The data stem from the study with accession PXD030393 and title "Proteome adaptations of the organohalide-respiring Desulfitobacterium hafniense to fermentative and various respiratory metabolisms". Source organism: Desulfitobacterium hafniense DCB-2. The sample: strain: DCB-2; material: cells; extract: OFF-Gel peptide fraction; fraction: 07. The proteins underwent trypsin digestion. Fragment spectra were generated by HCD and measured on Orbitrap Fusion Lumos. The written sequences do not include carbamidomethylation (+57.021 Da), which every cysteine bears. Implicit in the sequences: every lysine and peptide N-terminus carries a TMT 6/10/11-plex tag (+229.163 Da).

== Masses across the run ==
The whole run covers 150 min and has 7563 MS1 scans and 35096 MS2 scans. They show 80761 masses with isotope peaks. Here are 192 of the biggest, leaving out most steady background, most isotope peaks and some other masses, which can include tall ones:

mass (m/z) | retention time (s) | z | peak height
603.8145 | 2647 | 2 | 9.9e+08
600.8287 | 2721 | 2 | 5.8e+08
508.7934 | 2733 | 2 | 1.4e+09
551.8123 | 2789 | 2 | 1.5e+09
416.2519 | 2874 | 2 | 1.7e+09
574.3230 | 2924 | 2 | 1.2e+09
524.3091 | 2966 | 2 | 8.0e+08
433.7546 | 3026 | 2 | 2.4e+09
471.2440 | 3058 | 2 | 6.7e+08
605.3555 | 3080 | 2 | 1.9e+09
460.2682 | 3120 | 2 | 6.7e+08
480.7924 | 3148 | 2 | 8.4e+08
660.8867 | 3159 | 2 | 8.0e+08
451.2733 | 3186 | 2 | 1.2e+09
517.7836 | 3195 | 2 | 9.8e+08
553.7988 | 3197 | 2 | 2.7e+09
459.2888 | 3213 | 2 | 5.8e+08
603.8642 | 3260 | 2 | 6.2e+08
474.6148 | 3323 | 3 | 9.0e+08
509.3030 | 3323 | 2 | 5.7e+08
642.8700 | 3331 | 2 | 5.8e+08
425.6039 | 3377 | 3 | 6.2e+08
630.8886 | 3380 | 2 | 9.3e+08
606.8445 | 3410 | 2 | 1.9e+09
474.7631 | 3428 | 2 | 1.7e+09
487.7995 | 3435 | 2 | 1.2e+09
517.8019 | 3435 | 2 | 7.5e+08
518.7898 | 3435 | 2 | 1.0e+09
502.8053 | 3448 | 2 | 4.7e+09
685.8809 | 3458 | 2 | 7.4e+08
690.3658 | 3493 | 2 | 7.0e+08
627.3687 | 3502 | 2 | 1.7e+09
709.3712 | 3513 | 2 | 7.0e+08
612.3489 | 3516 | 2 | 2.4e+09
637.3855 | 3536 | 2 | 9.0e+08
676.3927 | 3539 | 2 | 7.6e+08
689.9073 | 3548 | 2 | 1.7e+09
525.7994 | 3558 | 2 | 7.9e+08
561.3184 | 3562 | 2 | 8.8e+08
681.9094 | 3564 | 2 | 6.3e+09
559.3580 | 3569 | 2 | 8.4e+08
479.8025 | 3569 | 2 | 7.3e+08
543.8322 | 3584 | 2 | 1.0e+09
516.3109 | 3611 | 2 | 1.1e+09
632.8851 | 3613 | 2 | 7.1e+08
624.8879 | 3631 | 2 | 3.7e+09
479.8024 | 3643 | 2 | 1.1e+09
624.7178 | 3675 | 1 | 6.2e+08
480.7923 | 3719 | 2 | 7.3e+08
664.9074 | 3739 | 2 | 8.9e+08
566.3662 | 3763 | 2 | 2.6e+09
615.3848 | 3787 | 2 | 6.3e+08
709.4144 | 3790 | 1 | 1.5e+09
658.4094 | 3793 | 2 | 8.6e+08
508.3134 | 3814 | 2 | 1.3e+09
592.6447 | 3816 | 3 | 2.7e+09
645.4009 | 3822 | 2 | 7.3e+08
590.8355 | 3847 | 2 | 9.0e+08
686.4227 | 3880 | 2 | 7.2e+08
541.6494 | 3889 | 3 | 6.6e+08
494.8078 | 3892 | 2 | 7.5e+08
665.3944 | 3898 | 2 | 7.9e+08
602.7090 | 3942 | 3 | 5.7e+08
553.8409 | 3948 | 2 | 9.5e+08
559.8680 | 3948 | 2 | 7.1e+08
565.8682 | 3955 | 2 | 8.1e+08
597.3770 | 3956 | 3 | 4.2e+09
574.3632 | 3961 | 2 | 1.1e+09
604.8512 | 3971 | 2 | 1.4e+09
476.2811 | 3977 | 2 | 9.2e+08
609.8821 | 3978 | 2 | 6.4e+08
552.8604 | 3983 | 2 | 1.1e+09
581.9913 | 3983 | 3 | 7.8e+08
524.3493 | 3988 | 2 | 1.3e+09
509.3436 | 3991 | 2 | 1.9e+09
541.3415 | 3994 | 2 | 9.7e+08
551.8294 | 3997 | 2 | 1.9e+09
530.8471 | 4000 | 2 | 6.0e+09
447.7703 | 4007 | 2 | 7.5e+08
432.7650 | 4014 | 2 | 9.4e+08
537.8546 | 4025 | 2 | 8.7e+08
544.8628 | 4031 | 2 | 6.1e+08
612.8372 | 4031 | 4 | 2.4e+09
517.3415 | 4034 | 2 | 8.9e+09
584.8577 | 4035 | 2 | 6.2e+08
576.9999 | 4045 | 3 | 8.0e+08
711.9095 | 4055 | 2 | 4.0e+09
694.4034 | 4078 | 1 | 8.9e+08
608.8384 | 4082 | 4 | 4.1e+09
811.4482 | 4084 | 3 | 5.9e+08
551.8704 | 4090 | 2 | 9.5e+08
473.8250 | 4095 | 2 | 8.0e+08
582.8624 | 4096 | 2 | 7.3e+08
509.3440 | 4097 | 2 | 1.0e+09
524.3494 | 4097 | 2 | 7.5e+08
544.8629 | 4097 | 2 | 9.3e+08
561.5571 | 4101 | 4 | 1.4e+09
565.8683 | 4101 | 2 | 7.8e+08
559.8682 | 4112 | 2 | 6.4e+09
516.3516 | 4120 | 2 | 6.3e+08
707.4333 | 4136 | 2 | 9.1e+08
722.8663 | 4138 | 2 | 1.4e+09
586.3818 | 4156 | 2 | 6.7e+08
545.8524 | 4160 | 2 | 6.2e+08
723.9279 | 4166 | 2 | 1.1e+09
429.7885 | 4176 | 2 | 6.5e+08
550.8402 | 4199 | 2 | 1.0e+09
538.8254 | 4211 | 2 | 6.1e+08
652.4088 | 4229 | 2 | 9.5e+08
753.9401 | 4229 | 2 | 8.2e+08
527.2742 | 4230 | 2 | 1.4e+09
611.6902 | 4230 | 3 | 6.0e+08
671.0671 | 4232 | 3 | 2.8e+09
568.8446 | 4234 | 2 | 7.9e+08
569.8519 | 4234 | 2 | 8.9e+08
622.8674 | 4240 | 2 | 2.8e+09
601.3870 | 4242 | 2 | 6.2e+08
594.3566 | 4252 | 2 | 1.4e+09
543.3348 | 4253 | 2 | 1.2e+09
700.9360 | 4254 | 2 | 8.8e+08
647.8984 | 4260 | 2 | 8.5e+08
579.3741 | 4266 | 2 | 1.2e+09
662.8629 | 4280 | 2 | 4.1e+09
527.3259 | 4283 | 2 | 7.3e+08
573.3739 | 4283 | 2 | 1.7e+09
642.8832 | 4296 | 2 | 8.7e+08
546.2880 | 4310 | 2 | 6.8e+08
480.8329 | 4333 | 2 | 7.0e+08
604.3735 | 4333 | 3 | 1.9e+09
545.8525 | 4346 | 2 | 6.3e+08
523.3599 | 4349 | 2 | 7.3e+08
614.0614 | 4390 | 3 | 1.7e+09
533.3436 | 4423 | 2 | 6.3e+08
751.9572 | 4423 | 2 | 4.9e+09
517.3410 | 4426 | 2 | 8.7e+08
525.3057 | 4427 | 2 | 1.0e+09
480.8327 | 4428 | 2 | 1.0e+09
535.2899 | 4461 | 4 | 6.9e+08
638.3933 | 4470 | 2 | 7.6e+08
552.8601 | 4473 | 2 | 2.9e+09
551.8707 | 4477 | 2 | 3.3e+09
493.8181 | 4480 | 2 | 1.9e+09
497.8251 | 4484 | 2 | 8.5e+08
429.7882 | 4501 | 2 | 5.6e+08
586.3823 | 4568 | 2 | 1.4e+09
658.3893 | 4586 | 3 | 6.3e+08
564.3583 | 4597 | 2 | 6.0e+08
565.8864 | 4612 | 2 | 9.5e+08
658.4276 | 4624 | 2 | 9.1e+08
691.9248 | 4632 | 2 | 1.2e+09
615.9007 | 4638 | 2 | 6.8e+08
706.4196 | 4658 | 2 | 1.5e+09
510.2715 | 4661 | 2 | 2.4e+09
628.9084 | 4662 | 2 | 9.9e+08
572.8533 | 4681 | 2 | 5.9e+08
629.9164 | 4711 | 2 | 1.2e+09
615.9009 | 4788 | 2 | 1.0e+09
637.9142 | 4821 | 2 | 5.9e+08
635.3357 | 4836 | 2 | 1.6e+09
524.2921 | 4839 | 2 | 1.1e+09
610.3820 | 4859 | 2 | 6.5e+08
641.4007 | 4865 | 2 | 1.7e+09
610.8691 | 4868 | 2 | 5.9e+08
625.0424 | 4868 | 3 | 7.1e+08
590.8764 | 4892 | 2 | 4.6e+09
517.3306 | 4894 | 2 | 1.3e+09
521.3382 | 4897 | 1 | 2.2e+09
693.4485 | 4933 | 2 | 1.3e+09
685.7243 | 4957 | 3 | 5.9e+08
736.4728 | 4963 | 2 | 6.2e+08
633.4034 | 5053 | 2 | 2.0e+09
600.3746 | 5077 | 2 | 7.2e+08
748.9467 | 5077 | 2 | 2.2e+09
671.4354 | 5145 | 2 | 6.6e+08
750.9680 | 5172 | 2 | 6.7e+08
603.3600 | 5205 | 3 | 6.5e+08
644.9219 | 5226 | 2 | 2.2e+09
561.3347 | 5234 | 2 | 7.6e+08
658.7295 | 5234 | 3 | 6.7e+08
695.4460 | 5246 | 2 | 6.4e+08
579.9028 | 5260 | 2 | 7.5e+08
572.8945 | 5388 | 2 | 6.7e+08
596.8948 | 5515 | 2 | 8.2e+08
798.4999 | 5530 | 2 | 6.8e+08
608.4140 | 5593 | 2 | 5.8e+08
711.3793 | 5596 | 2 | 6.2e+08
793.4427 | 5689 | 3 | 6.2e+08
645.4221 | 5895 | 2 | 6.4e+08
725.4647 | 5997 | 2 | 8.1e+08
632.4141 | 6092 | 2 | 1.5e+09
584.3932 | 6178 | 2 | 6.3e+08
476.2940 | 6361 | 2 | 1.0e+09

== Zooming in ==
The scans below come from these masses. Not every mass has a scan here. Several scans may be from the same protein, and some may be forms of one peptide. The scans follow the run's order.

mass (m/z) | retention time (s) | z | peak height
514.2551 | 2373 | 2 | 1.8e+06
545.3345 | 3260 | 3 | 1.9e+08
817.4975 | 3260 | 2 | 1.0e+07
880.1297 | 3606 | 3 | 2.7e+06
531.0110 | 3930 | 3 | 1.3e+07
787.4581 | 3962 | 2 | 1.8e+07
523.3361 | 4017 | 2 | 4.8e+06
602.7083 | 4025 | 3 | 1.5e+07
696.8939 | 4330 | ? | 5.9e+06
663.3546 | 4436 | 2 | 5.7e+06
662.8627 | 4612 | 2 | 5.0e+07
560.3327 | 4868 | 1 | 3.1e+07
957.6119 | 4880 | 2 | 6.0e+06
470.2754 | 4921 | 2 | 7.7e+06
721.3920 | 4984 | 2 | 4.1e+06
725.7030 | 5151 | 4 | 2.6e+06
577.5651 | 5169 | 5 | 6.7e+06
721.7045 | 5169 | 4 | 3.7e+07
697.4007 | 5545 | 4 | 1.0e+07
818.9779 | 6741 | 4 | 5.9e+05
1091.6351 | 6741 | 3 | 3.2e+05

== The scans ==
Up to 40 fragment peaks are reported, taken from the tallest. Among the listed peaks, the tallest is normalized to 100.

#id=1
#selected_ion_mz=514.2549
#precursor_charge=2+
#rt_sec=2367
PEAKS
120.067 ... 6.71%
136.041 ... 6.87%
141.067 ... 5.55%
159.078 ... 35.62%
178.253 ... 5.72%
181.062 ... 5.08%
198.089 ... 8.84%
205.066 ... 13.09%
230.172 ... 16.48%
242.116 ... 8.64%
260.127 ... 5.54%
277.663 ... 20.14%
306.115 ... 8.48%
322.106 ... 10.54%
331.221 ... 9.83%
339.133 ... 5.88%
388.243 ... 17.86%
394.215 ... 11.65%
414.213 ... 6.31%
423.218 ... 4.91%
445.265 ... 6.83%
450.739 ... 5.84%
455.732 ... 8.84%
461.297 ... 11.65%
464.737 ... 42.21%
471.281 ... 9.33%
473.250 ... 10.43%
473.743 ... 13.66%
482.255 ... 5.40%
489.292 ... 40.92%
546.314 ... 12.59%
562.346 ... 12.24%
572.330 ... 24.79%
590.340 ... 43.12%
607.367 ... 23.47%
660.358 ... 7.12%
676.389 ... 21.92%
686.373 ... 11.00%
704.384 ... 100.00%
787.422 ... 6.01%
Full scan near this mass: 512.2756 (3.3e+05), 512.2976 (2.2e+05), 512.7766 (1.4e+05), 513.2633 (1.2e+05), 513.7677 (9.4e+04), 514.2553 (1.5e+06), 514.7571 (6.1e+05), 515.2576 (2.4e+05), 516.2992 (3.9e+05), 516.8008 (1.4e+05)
Possible sequences:
  TGTTNM(ox)GT [0.99]
Assignments:
m/z 704.384: b5
m/z 590.340: b4
m/z 489.292: b3
m/z 159.078: y2-H2O
m/z 572.330: b4-H2O
m/z 676.389: a5
m/z 388.243: b2
m/z 230.172: tag ion
m/z 205.066: M(ox)G internal
m/z 562.346: a4
m/z 461.297: a3
m/z 686.373: b5-H2O
m/z 331.221: b1
m/z 471.281: b3-H2O
m/z 306.115: y3-H2O
m/z 120.067: y1
m/z 787.422: b6-CH4SO
m/z 260.127: y3-CH4SO
m/z 482.255: precursor-CH4SO++

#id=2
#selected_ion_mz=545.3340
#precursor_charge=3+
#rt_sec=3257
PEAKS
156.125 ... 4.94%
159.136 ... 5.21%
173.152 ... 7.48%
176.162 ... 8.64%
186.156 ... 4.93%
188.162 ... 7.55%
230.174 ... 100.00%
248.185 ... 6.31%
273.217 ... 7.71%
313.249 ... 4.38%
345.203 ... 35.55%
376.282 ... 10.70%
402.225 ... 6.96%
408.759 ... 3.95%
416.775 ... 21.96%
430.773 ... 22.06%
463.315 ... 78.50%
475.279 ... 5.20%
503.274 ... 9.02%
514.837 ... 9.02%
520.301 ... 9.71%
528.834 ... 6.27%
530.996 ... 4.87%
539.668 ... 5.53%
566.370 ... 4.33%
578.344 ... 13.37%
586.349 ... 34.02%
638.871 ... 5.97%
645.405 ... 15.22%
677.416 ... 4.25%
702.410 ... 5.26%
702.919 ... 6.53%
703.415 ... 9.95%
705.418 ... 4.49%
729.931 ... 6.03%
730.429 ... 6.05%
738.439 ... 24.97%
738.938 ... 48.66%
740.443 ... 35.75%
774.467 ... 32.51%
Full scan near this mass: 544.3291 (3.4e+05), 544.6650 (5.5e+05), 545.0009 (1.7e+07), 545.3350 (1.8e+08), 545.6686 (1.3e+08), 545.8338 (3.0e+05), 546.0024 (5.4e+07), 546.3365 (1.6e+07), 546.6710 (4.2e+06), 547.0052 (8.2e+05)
Possible sequences:
  DGTKPVDSK [0.99]
Assignments:
m/z 230.174: tag ion
m/z 463.315: y2
m/z 345.203: b1
m/z 586.349: b7++
m/z 774.467: y5
m/z 430.773: b4++
m/z 645.405: y8++
m/z 578.344: y3
m/z 376.282: y1
m/z 503.274: b3
m/z 402.225: b2
m/z 528.834: b6++
m/z 475.279: a3
m/z 566.370: y6++
m/z 677.416: y4

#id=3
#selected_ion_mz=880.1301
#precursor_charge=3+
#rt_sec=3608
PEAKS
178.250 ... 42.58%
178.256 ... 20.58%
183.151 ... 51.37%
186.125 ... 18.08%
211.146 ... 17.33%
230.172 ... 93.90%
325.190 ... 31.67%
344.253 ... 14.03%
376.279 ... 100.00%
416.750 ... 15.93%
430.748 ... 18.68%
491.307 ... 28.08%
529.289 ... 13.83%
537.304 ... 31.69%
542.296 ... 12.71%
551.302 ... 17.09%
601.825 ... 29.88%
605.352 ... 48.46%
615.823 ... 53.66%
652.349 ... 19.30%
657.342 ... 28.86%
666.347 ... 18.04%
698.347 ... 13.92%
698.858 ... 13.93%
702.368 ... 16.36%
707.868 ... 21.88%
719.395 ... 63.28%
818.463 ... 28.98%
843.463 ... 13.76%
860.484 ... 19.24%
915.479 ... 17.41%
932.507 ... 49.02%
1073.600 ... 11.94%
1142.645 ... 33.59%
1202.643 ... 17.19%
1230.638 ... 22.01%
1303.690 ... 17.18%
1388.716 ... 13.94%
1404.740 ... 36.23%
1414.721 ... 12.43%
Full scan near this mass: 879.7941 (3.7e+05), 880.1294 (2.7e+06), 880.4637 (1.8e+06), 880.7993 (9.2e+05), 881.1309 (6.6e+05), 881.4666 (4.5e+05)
Possible sequences:
  RTGTTNM(ox)GTETTPINVNNDK [0.90]
Assignments:
m/z 376.279: y1
m/z 230.172: tag ion
m/z 719.395: y4
m/z 932.507: y6
m/z 605.352: y3
m/z 1142.645: y8
m/z 325.190: PIN internal
m/z 818.463: y5
m/z 491.307: y2
m/z 1230.638: b10-CH4SO
m/z 652.349: PINVNN internal
m/z 860.484: b6
m/z 430.748: b6++
m/z 915.479: y6-NH3
m/z 702.368: y4-NH3
m/z 698.347: b11++
m/z 843.463: b6-NH3

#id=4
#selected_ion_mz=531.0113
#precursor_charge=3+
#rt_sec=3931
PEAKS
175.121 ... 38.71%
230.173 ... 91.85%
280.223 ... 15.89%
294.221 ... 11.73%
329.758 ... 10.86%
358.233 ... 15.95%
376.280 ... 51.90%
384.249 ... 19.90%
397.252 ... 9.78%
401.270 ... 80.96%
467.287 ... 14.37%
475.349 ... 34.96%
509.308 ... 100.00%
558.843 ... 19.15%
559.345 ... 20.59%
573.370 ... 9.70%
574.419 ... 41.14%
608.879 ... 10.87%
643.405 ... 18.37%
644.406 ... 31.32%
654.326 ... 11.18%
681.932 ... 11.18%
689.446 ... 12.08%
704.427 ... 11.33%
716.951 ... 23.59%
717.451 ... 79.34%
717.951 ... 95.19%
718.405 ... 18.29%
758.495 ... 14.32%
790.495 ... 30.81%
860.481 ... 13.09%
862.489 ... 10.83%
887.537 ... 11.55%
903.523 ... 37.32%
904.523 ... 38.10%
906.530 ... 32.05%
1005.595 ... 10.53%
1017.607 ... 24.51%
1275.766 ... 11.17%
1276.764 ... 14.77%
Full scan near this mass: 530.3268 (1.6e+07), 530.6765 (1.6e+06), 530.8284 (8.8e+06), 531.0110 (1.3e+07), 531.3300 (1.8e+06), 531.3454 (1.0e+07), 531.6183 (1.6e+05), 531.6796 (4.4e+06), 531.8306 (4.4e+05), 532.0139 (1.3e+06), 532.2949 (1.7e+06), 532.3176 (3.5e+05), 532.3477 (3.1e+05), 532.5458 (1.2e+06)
Possible sequences:
  KVDTDVVK [0.99]
Assignments:
m/z 509.308: b5++
m/z 230.173: tag ion
m/z 401.270: b3++
m/z 376.280: y1
m/z 574.419: y3
m/z 475.349: y2
m/z 790.495: y5
m/z 1017.607: b5
m/z 559.345: b6++ iso1
m/z 558.843: b6++
m/z 689.446: y4
m/z 294.221: b1++

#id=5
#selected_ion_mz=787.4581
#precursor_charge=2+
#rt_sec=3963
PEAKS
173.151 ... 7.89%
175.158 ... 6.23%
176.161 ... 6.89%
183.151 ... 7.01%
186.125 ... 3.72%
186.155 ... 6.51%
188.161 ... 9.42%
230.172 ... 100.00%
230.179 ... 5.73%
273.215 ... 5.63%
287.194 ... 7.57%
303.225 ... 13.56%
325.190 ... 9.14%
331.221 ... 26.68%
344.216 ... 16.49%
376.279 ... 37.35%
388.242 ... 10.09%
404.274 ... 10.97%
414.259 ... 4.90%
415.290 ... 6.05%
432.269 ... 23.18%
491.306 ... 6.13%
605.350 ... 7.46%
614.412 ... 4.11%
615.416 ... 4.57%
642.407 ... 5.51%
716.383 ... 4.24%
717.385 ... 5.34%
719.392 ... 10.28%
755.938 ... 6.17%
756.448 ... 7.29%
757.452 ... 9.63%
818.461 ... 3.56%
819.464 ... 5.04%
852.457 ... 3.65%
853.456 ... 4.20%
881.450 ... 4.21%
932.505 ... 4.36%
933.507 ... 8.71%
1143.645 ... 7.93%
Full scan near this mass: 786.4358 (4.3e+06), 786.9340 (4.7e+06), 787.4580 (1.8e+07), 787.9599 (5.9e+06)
Against scan 3, this peptide measures about 1064.47 Da lighter. Shared peaks include scan 3's y1, y2, y3, y4, y5 and y6.
Possible sequences:
  TTPINVNNDK [0.99]
Assignments:
m/z 230.172: tag ion
m/z 376.279: y1
m/z 331.221: b1
m/z 432.269: b2
m/z 303.225: a1
m/z 404.274: a2
m/z 719.392: y4
m/z 325.190: PIN internal
m/z 605.350: y3
m/z 756.448: b5
m/z 491.306: y2
m/z 642.407: b4
m/z 414.259: b2-H2O
m/z 932.505: y6
m/z 614.412: a4
m/z 818.461: y5

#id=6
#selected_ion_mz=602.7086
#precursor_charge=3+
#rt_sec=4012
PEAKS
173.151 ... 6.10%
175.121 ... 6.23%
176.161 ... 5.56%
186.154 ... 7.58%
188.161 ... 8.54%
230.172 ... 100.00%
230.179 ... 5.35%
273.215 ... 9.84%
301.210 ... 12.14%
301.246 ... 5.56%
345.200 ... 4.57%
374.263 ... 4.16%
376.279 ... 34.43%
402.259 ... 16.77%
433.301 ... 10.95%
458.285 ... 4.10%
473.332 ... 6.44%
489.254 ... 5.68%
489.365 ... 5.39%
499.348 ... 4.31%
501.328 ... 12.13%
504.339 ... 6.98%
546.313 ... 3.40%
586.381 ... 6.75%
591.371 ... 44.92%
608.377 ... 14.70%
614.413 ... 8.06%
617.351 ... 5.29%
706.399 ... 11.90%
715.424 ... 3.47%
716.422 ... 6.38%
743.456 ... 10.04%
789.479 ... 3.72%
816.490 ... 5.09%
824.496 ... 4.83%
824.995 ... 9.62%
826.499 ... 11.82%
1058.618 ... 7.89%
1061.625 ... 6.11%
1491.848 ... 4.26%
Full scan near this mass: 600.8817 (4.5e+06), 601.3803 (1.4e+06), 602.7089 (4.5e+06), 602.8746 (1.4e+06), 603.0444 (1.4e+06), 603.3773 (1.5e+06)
Possible sequences:
  ATVLEKN(deam)SAGK [0.99]
Assignments:
m/z 230.172: tag ion
m/z 591.371: y4
m/z 376.279: y1
m/z 402.259: b2
m/z 608.377: b7++
m/z 301.210: b1
m/z 501.328: b3
m/z 706.399: y5
m/z 433.301: y2
m/z 743.456: b5
m/z 273.215: a1
m/z 614.413: b4
m/z 504.339: y3
m/z 473.332: a3
m/z 374.263: a2
m/z 715.424: LEKN(deam) internal

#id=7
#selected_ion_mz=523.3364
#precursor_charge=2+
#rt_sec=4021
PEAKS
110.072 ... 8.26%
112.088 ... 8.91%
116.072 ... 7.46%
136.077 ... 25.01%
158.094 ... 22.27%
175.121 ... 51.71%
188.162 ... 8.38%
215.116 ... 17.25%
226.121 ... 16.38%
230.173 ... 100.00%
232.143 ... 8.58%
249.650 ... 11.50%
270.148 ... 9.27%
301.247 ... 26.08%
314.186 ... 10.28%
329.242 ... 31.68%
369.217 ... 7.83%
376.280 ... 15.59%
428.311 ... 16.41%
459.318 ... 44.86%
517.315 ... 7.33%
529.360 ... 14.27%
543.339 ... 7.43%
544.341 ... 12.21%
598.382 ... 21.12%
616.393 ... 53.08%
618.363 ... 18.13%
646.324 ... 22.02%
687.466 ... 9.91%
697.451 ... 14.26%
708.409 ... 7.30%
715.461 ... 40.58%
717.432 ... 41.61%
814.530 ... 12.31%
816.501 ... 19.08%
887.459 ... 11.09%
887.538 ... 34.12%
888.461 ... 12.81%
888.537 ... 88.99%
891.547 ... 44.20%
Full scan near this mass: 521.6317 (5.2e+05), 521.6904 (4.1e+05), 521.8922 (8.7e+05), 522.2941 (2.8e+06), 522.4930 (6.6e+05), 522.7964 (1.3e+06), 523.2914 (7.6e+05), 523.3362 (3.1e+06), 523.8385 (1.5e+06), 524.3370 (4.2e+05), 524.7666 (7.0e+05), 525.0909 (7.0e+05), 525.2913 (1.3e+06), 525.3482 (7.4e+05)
Possible sequences:
  VVTSVVGR [0.99]
Assignments:
m/z 230.173: tag ion
m/z 616.393: b4
m/z 175.121: y1
m/z 717.432: y7
m/z 715.461: b5
m/z 329.242: b1
m/z 301.247: a1
m/z 158.094: y1-NH3
m/z 598.382: b4-H2O
m/z 618.363: y6
m/z 215.116: y2-NH3
m/z 428.311: b2
m/z 529.360: b3
m/z 697.451: b5-H2O
m/z 814.530: b6
m/z 314.186: y3-NH3
m/z 687.466: a5
m/z 112.088: immonium R-NH3
m/z 232.143: y2
m/z 517.315: y5

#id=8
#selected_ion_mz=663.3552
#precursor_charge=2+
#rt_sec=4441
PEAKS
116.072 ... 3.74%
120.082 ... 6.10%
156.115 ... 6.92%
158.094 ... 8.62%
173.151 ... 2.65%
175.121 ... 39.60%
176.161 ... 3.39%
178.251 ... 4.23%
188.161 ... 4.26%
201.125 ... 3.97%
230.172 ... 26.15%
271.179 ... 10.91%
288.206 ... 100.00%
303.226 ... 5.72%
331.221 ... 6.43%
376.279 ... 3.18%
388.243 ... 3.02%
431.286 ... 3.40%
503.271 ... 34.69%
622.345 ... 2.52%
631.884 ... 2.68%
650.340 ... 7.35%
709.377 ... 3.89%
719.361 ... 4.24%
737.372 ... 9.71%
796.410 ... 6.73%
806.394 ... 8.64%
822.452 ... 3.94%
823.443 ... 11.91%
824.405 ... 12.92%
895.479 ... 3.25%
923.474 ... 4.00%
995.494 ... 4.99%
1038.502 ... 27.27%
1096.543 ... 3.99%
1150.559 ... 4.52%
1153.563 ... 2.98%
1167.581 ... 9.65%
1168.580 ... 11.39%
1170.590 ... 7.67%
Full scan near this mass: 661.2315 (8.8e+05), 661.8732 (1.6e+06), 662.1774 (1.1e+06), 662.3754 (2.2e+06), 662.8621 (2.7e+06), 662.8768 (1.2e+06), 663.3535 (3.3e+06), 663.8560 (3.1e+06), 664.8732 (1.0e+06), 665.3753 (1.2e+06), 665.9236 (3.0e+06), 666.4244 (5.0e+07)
Possible sequences:
  TGDFSSVN(deam)IR [0.99]
Assignments:
m/z 288.206: y2
m/z 175.121: y1
m/z 503.271: b3
m/z 1038.502: b8
m/z 230.172: tag ion
m/z 824.405: b6
m/z 823.443: y7
m/z 271.179: y2-NH3
m/z 737.372: b5
m/z 806.394: b6-H2O
m/z 158.094: y1-NH3
m/z 650.340: b4
m/z 796.410: a6
m/z 331.221: b1
m/z 120.082: immonium F
m/z 303.226: a1
m/z 995.494: y9
m/z 719.361: b5-H2O
m/z 923.474: b7
m/z 709.377: a5
m/z 895.479: a7
m/z 388.243: b2
m/z 622.345: a4

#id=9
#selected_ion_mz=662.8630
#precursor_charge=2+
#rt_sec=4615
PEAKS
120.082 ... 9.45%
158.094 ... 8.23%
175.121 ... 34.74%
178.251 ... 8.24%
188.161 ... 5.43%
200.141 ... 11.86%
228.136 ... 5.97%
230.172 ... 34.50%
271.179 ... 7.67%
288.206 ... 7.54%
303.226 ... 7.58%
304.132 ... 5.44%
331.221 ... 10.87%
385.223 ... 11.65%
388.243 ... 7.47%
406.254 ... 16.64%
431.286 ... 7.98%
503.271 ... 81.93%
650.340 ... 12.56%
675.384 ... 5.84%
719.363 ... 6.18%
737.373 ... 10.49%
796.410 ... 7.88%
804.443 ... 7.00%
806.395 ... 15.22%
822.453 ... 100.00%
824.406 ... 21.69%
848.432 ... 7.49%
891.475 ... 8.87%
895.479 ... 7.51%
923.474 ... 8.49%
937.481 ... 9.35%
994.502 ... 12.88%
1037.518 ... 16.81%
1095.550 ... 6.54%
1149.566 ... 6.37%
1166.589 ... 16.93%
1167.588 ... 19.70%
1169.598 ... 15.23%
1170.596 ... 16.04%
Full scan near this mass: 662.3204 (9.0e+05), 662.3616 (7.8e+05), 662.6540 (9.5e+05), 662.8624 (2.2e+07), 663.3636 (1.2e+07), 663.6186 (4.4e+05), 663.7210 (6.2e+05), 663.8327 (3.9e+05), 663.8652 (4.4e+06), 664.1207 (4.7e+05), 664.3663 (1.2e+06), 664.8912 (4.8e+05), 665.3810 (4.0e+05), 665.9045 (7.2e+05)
Compared with scan 8, this peptide measures about 0.98 Da lighter. Shared peaks include that scan's b2, b3, b4, b5, b6, b7, y1 and y2. Moved by the same mass: that scan's b8 to 1037.518, y7 to 822.453, y9 to 994.502.
Possible sequences:
  TGDFSSVNIR [0.99]
Assignments:
m/z 822.453: y7
m/z 503.271: b3
m/z 175.121: y1
m/z 230.172: tag ion
m/z 824.406: b6
m/z 1037.518: b8
m/z 806.395: b6-H2O
m/z 994.502: y9
m/z 650.340: b4
m/z 200.141: NI-CO internal
m/z 385.223: y3-NH3
m/z 331.221: b1
m/z 737.373: b5
m/z 120.082: immonium F
m/z 937.481: y8
m/z 923.474: b7
m/z 158.094: y1-NH3
m/z 796.410: a6
m/z 271.179: y2-NH3
m/z 303.226: a1
m/z 288.206: y2
m/z 895.479: a7
m/z 388.243: b2
m/z 804.443: y7-H2O
m/z 719.363: b5-H2O
m/z 228.136: NI internal
m/z 675.384: y6

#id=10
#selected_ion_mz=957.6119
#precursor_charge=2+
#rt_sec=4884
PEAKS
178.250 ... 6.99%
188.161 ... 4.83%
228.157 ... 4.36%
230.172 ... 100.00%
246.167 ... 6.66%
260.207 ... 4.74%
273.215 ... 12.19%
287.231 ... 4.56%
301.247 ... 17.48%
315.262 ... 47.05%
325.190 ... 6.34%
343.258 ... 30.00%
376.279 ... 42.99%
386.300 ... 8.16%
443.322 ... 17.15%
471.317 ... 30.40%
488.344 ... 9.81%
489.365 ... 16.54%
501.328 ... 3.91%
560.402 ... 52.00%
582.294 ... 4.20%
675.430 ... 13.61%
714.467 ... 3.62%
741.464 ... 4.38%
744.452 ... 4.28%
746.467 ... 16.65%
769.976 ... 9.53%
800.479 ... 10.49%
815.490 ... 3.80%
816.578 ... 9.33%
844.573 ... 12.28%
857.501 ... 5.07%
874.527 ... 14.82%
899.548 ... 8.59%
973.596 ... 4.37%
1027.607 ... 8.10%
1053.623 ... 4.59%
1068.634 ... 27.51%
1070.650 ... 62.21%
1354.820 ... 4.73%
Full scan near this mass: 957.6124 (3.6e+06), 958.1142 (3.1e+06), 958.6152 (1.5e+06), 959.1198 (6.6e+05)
Possible sequences: unidentified

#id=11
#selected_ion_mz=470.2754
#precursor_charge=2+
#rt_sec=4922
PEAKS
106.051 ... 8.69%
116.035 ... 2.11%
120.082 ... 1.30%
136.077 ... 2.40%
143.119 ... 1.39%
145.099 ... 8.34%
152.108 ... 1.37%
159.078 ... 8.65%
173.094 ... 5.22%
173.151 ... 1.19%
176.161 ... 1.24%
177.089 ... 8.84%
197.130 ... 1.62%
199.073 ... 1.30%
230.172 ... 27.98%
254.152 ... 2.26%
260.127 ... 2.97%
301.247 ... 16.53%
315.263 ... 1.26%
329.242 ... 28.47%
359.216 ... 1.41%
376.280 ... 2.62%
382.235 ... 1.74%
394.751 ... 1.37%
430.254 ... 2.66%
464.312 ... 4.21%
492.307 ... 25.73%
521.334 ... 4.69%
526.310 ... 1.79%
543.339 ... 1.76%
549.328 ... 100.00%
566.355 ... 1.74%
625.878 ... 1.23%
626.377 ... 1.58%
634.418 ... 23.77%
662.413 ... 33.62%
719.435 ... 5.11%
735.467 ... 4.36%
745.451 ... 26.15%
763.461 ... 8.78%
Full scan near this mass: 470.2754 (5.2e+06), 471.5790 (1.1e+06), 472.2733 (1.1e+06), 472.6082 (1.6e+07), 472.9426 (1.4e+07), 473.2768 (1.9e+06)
Possible sequences:
  VYGLTAS [0.99]
Assignments:
m/z 549.328: b3
m/z 662.413: b4
m/z 329.242: b1
m/z 230.172: tag ion
m/z 745.451: b5-H2O
m/z 492.307: b2
m/z 634.418: a4
m/z 301.247: a1
m/z 177.089: y2
m/z 763.461: b5
m/z 106.051: y1
m/z 159.078: y2-H2O
m/z 145.099: TA-CO internal
m/z 173.094: TA internal
m/z 521.334: a3
m/z 735.467: a5
m/z 464.312: a2
m/z 260.127: y3-H2O
m/z 136.077: immonium Y

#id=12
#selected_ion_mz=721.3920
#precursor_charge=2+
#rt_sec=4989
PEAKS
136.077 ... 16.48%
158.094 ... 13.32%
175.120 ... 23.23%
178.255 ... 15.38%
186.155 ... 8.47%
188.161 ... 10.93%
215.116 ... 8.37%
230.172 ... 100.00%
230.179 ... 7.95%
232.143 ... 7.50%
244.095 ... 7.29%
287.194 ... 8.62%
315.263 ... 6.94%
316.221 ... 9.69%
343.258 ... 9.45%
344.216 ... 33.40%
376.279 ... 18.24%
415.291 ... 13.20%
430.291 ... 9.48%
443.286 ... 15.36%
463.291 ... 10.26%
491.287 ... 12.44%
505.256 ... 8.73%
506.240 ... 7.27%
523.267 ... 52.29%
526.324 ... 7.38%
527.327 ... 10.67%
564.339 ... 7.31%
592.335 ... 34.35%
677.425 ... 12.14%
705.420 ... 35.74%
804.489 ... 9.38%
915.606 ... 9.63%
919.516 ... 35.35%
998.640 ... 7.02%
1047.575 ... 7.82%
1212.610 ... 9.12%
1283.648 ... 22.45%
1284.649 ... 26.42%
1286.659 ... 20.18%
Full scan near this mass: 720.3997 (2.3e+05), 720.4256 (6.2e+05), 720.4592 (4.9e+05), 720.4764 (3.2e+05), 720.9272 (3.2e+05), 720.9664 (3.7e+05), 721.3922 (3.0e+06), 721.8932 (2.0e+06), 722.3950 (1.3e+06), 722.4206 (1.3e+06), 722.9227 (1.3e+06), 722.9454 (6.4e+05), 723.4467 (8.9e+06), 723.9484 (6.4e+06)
Possible sequences:
  GGFTIVDQYGR [0.99]
Assignments:
m/z 230.172: tag ion
m/z 523.267: y4
m/z 705.420: b5
m/z 919.516: b7
m/z 592.335: b4
m/z 344.216: b2
m/z 175.120: y1
m/z 136.077: immonium Y
m/z 158.094: y1-NH3
m/z 491.287: b3
m/z 677.425: a5
m/z 463.291: a3
m/z 316.221: a2
m/z 804.489: b6
m/z 505.256: y4-H2O
m/z 287.194: b1
m/z 215.116: y2-NH3
m/z 1047.575: b8
m/z 232.143: y2
m/z 564.339: a4
m/z 244.095: DQ internal
m/z 506.240: y4-NH3

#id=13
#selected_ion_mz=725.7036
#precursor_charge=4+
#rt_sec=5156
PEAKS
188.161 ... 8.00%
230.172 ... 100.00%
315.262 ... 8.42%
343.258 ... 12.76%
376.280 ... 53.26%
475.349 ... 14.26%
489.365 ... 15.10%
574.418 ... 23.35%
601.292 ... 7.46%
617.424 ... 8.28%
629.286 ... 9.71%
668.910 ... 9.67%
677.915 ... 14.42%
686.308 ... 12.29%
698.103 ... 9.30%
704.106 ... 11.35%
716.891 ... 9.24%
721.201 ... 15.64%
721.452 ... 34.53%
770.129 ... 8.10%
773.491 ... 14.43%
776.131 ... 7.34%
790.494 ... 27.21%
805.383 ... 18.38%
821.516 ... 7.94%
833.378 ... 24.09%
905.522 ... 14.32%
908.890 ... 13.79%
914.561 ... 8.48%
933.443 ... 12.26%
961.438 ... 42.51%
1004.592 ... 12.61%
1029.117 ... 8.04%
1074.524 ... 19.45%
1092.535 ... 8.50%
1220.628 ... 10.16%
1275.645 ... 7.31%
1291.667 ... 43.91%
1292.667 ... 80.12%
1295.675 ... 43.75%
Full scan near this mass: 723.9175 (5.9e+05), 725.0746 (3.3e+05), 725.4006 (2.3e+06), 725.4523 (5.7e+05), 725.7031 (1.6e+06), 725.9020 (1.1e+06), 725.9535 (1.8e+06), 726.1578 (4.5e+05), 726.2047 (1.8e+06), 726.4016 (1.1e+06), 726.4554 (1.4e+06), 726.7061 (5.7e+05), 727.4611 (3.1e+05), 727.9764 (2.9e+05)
Possible sequences:
  IQKP(ox)VQADALKVDTDVVK [0.35]
Assignments:
m/z 230.172: tag ion
m/z 376.280: y1
m/z 721.452: precursor-NH3++++
m/z 790.494: y5
m/z 574.418: y3
m/z 721.201: precursor-H2O++++
m/z 773.491: y10++
m/z 677.915: b8++
m/z 905.522: y6
m/z 475.349: y2
m/z 343.258: b1
m/z 1004.592: y7
m/z 704.106: b13+++
m/z 668.910: b8-H2O++
m/z 315.262: a1
m/z 776.131: b15+++

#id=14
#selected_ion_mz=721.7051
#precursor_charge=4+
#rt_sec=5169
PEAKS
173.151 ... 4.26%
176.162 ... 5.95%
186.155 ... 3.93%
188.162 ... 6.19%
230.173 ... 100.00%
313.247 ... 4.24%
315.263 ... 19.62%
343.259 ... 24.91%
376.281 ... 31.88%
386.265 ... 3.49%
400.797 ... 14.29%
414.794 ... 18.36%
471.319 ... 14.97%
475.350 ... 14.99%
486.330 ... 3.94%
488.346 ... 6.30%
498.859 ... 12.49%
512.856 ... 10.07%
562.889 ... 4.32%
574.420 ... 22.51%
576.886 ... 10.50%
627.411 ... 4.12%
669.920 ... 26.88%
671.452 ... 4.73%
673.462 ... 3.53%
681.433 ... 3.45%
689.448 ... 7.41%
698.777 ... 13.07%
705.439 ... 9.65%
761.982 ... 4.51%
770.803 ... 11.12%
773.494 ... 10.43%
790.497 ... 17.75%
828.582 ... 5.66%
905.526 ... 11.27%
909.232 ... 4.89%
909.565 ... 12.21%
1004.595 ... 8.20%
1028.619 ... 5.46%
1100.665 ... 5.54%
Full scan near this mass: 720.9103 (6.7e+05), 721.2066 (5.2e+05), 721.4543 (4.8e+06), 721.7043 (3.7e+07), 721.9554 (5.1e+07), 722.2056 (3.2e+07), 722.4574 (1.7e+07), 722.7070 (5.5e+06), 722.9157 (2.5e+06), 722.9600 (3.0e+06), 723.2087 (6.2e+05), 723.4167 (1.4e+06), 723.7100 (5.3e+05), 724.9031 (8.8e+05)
Relative to scan 4, this peptide measures about 1292.78 Da heavier. The peaks in common include that scan's y1, y2, y3, y4 and y5.
Possible sequences:
  IQKPVQADALKVDTDVVK [0.99]
Assignments:
m/z 230.173: tag ion
m/z 376.281: y1
m/z 669.920: b8++
m/z 343.259: b1
m/z 574.420: y3
m/z 315.263: a1
m/z 414.794: b3++
m/z 790.497: y5
m/z 475.350: y2
m/z 471.319: b2
m/z 698.777: b13+++
m/z 905.526: y6
m/z 770.803: b15+++
m/z 576.886: b6++
m/z 773.494: y10++
m/z 512.856: b5++
m/z 705.439: b9++
m/z 1004.595: y7
m/z 689.448: y4
m/z 828.582: b3
m/z 1028.619: y15++
m/z 761.982: b10++
m/z 627.411: b11+++
m/z 486.330: QK internal
m/z 681.433: y8++

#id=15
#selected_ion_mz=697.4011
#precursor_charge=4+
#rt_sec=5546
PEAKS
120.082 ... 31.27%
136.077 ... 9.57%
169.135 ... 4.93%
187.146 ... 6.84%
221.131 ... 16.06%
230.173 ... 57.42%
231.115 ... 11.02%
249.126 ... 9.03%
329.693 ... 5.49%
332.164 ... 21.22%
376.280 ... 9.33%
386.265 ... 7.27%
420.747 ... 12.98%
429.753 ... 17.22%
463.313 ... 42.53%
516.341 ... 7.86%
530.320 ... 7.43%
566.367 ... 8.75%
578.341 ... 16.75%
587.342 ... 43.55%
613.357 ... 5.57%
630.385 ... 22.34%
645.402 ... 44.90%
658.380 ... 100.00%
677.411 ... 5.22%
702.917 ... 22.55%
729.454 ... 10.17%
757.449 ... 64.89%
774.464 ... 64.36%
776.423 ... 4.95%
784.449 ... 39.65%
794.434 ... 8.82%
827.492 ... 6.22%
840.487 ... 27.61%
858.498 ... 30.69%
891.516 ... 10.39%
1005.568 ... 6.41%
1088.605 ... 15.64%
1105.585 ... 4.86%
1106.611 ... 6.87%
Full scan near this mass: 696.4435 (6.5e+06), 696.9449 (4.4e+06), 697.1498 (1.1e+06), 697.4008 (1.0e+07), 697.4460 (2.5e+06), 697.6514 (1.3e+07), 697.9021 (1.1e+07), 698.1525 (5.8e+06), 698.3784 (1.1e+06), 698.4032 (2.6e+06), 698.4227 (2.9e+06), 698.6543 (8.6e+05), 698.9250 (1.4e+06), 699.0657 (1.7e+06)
Compared with scan 2, this peptide measures about 1152.60 Da heavier. Recurring here: scan 2's y1, y2, y3, y4, y5, y6++ and y8++.
Possible sequences:
  GVGSGAVTFTLYDGTKPVDSK [0.99]
Assignments:
m/z 658.380: b6
m/z 757.449: b7
m/z 774.464: y5
m/z 230.173: tag ion
m/z 645.402: y8++
m/z 587.342: b5
m/z 463.313: y2
m/z 784.449: y10++
m/z 120.082: immonium F
m/z 858.498: b8
m/z 840.487: b8-H2O
m/z 702.917: y9++
m/z 630.385: a6
m/z 578.341: y3
m/z 221.131: TF-CO internal
m/z 1088.605: b10-H2O
m/z 231.115: TF-H2O internal
m/z 891.516: y12++
m/z 729.454: a7
m/z 136.077: immonium Y
m/z 376.280: y1
m/z 249.126: TF internal
m/z 566.367: y6++
m/z 516.341: GTK internal
m/z 530.320: b4
m/z 386.265: b2
m/z 1106.611: b10
m/z 1005.568: b9
m/z 677.411: y4

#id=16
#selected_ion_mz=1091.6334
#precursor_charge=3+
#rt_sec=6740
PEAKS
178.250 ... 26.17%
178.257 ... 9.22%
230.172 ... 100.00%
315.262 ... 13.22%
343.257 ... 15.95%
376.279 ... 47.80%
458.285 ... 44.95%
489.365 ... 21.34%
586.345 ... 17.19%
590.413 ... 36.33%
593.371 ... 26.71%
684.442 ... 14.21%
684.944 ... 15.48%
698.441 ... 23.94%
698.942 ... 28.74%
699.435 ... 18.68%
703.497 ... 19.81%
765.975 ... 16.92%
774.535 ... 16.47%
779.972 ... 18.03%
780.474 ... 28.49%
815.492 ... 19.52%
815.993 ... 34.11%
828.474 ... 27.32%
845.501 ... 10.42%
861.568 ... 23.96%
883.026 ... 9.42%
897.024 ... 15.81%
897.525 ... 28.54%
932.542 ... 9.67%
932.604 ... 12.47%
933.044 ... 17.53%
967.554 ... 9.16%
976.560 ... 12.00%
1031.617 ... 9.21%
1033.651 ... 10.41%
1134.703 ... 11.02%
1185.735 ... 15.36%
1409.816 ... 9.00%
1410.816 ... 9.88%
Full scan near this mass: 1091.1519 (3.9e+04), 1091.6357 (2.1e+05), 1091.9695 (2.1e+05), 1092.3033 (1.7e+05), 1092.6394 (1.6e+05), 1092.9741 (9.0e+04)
Possible sequences:
  IDQLEKPIYAYASSTTTASALTLK [0.99]
Assignments:
m/z 230.172: tag ion
m/z 376.279: y1
m/z 458.285: b2
m/z 590.413: y3
m/z 815.993: b10++ iso1
m/z 698.942: b8++ iso1
m/z 897.525: b11++ iso1
m/z 780.474: b9++ iso1
m/z 828.474: b5
m/z 593.371: b6++
m/z 861.568: y6
m/z 698.441: b8++
m/z 489.365: y2
m/z 703.497: y4
m/z 815.492: b10++
m/z 699.435: b4
m/z 779.972: b9++
m/z 933.044: b12++ iso1
m/z 586.345: b3
m/z 774.535: y5
m/z 343.257: b1
m/z 897.024: b11++
m/z 1185.735: b6
m/z 315.262: a1
m/z 932.604: y7
m/z 1134.703: y9
m/z 1033.651: y8
m/z 1410.816: y12 iso1
m/z 932.542: b12++
m/z 967.554: b13-NH3++
m/z 1409.816: y12

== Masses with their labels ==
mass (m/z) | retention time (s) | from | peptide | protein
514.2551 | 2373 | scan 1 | TGTTNM(ox)GT | Putative cell wall binding repeat 2-containing protein (B8FWI6)
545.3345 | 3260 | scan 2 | DGTKPVDSK | Putative cell wall binding repeat 2-containing protein (B8FWI6)
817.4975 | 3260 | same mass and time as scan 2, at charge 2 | DGTKPVDSK | Putative cell wall binding repeat 2-containing protein (B8FWI6)
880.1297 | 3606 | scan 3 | RTGTTNM(ox)GTETTPINVNNDK | Putative cell wall binding repeat 2-containing protein (B8FWI6)
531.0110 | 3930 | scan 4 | KVDTDVVK | Putative cell wall binding repeat 2-containing protein (B8FWI6)
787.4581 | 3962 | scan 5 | TTPINVNNDK | Putative cell wall binding repeat 2-containing protein (B8FWI6)
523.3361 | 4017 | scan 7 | VVTSVVGR | Putative cell wall binding repeat 2-containing protein (B8FWI6)
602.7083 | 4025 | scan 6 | ATVLEKN(deam)SAGK | Putative cell wall binding repeat 2-containing protein (B8FWI6)
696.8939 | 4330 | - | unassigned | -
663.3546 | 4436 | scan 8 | TGDFSSVN(deam)IR | Putative cell wall binding repeat 2-containing protein (B8FWI6)
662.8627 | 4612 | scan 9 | TGDFSSVNIR | Putative cell wall binding repeat 2-containing protein (B8FWI6)
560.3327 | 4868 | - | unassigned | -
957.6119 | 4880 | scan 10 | unassigned | -
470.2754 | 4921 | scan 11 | VYGLTAS | Putative cell wall binding repeat 2-containing protein (B8FWI6)
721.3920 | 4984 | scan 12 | GGFTIVDQYGR | Putative cell wall binding repeat 2-containing protein (B8FWI6)
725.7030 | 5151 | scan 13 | IQKP(ox)VQADALKVDTDVVK (only a guess) | Putative cell wall binding repeat 2-containing protein (B8FWI6), if the peptide is right
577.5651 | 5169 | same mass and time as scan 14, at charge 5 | IQKPVQADALKVDTDVVK | Putative cell wall binding repeat 2-containing protein (B8FWI6)
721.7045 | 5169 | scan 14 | IQKPVQADALKVDTDVVK | Putative cell wall binding repeat 2-containing protein (B8FWI6)
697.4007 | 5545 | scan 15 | GVGSGAVTFTLYDGTKPVDSK | Putative cell wall binding repeat 2-containing protein (B8FWI6)
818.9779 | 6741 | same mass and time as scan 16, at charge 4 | IDQLEKPIYAYASSTTTASALTLK | Putative cell wall binding repeat 2-containing protein (B8FWI6)
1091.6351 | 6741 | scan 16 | IDQLEKPIYAYASSTTTASALTLK | Putative cell wall binding repeat 2-containing protein (B8FWI6)

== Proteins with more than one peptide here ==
- Scans 1, 2, 3, 4, 5, 6, 7, 8, 9, 11, 12, 14, 15 and 16: 13 peptides of Putative cell wall binding repeat 2-containing protein (Dhaf_4483, B8FWI6). These scans cover residues 704-739, 769-779, 804-814, 818-837, 852-872, 889-912 and 922-928 of its 1135 residues. Scan 13 may belong here too.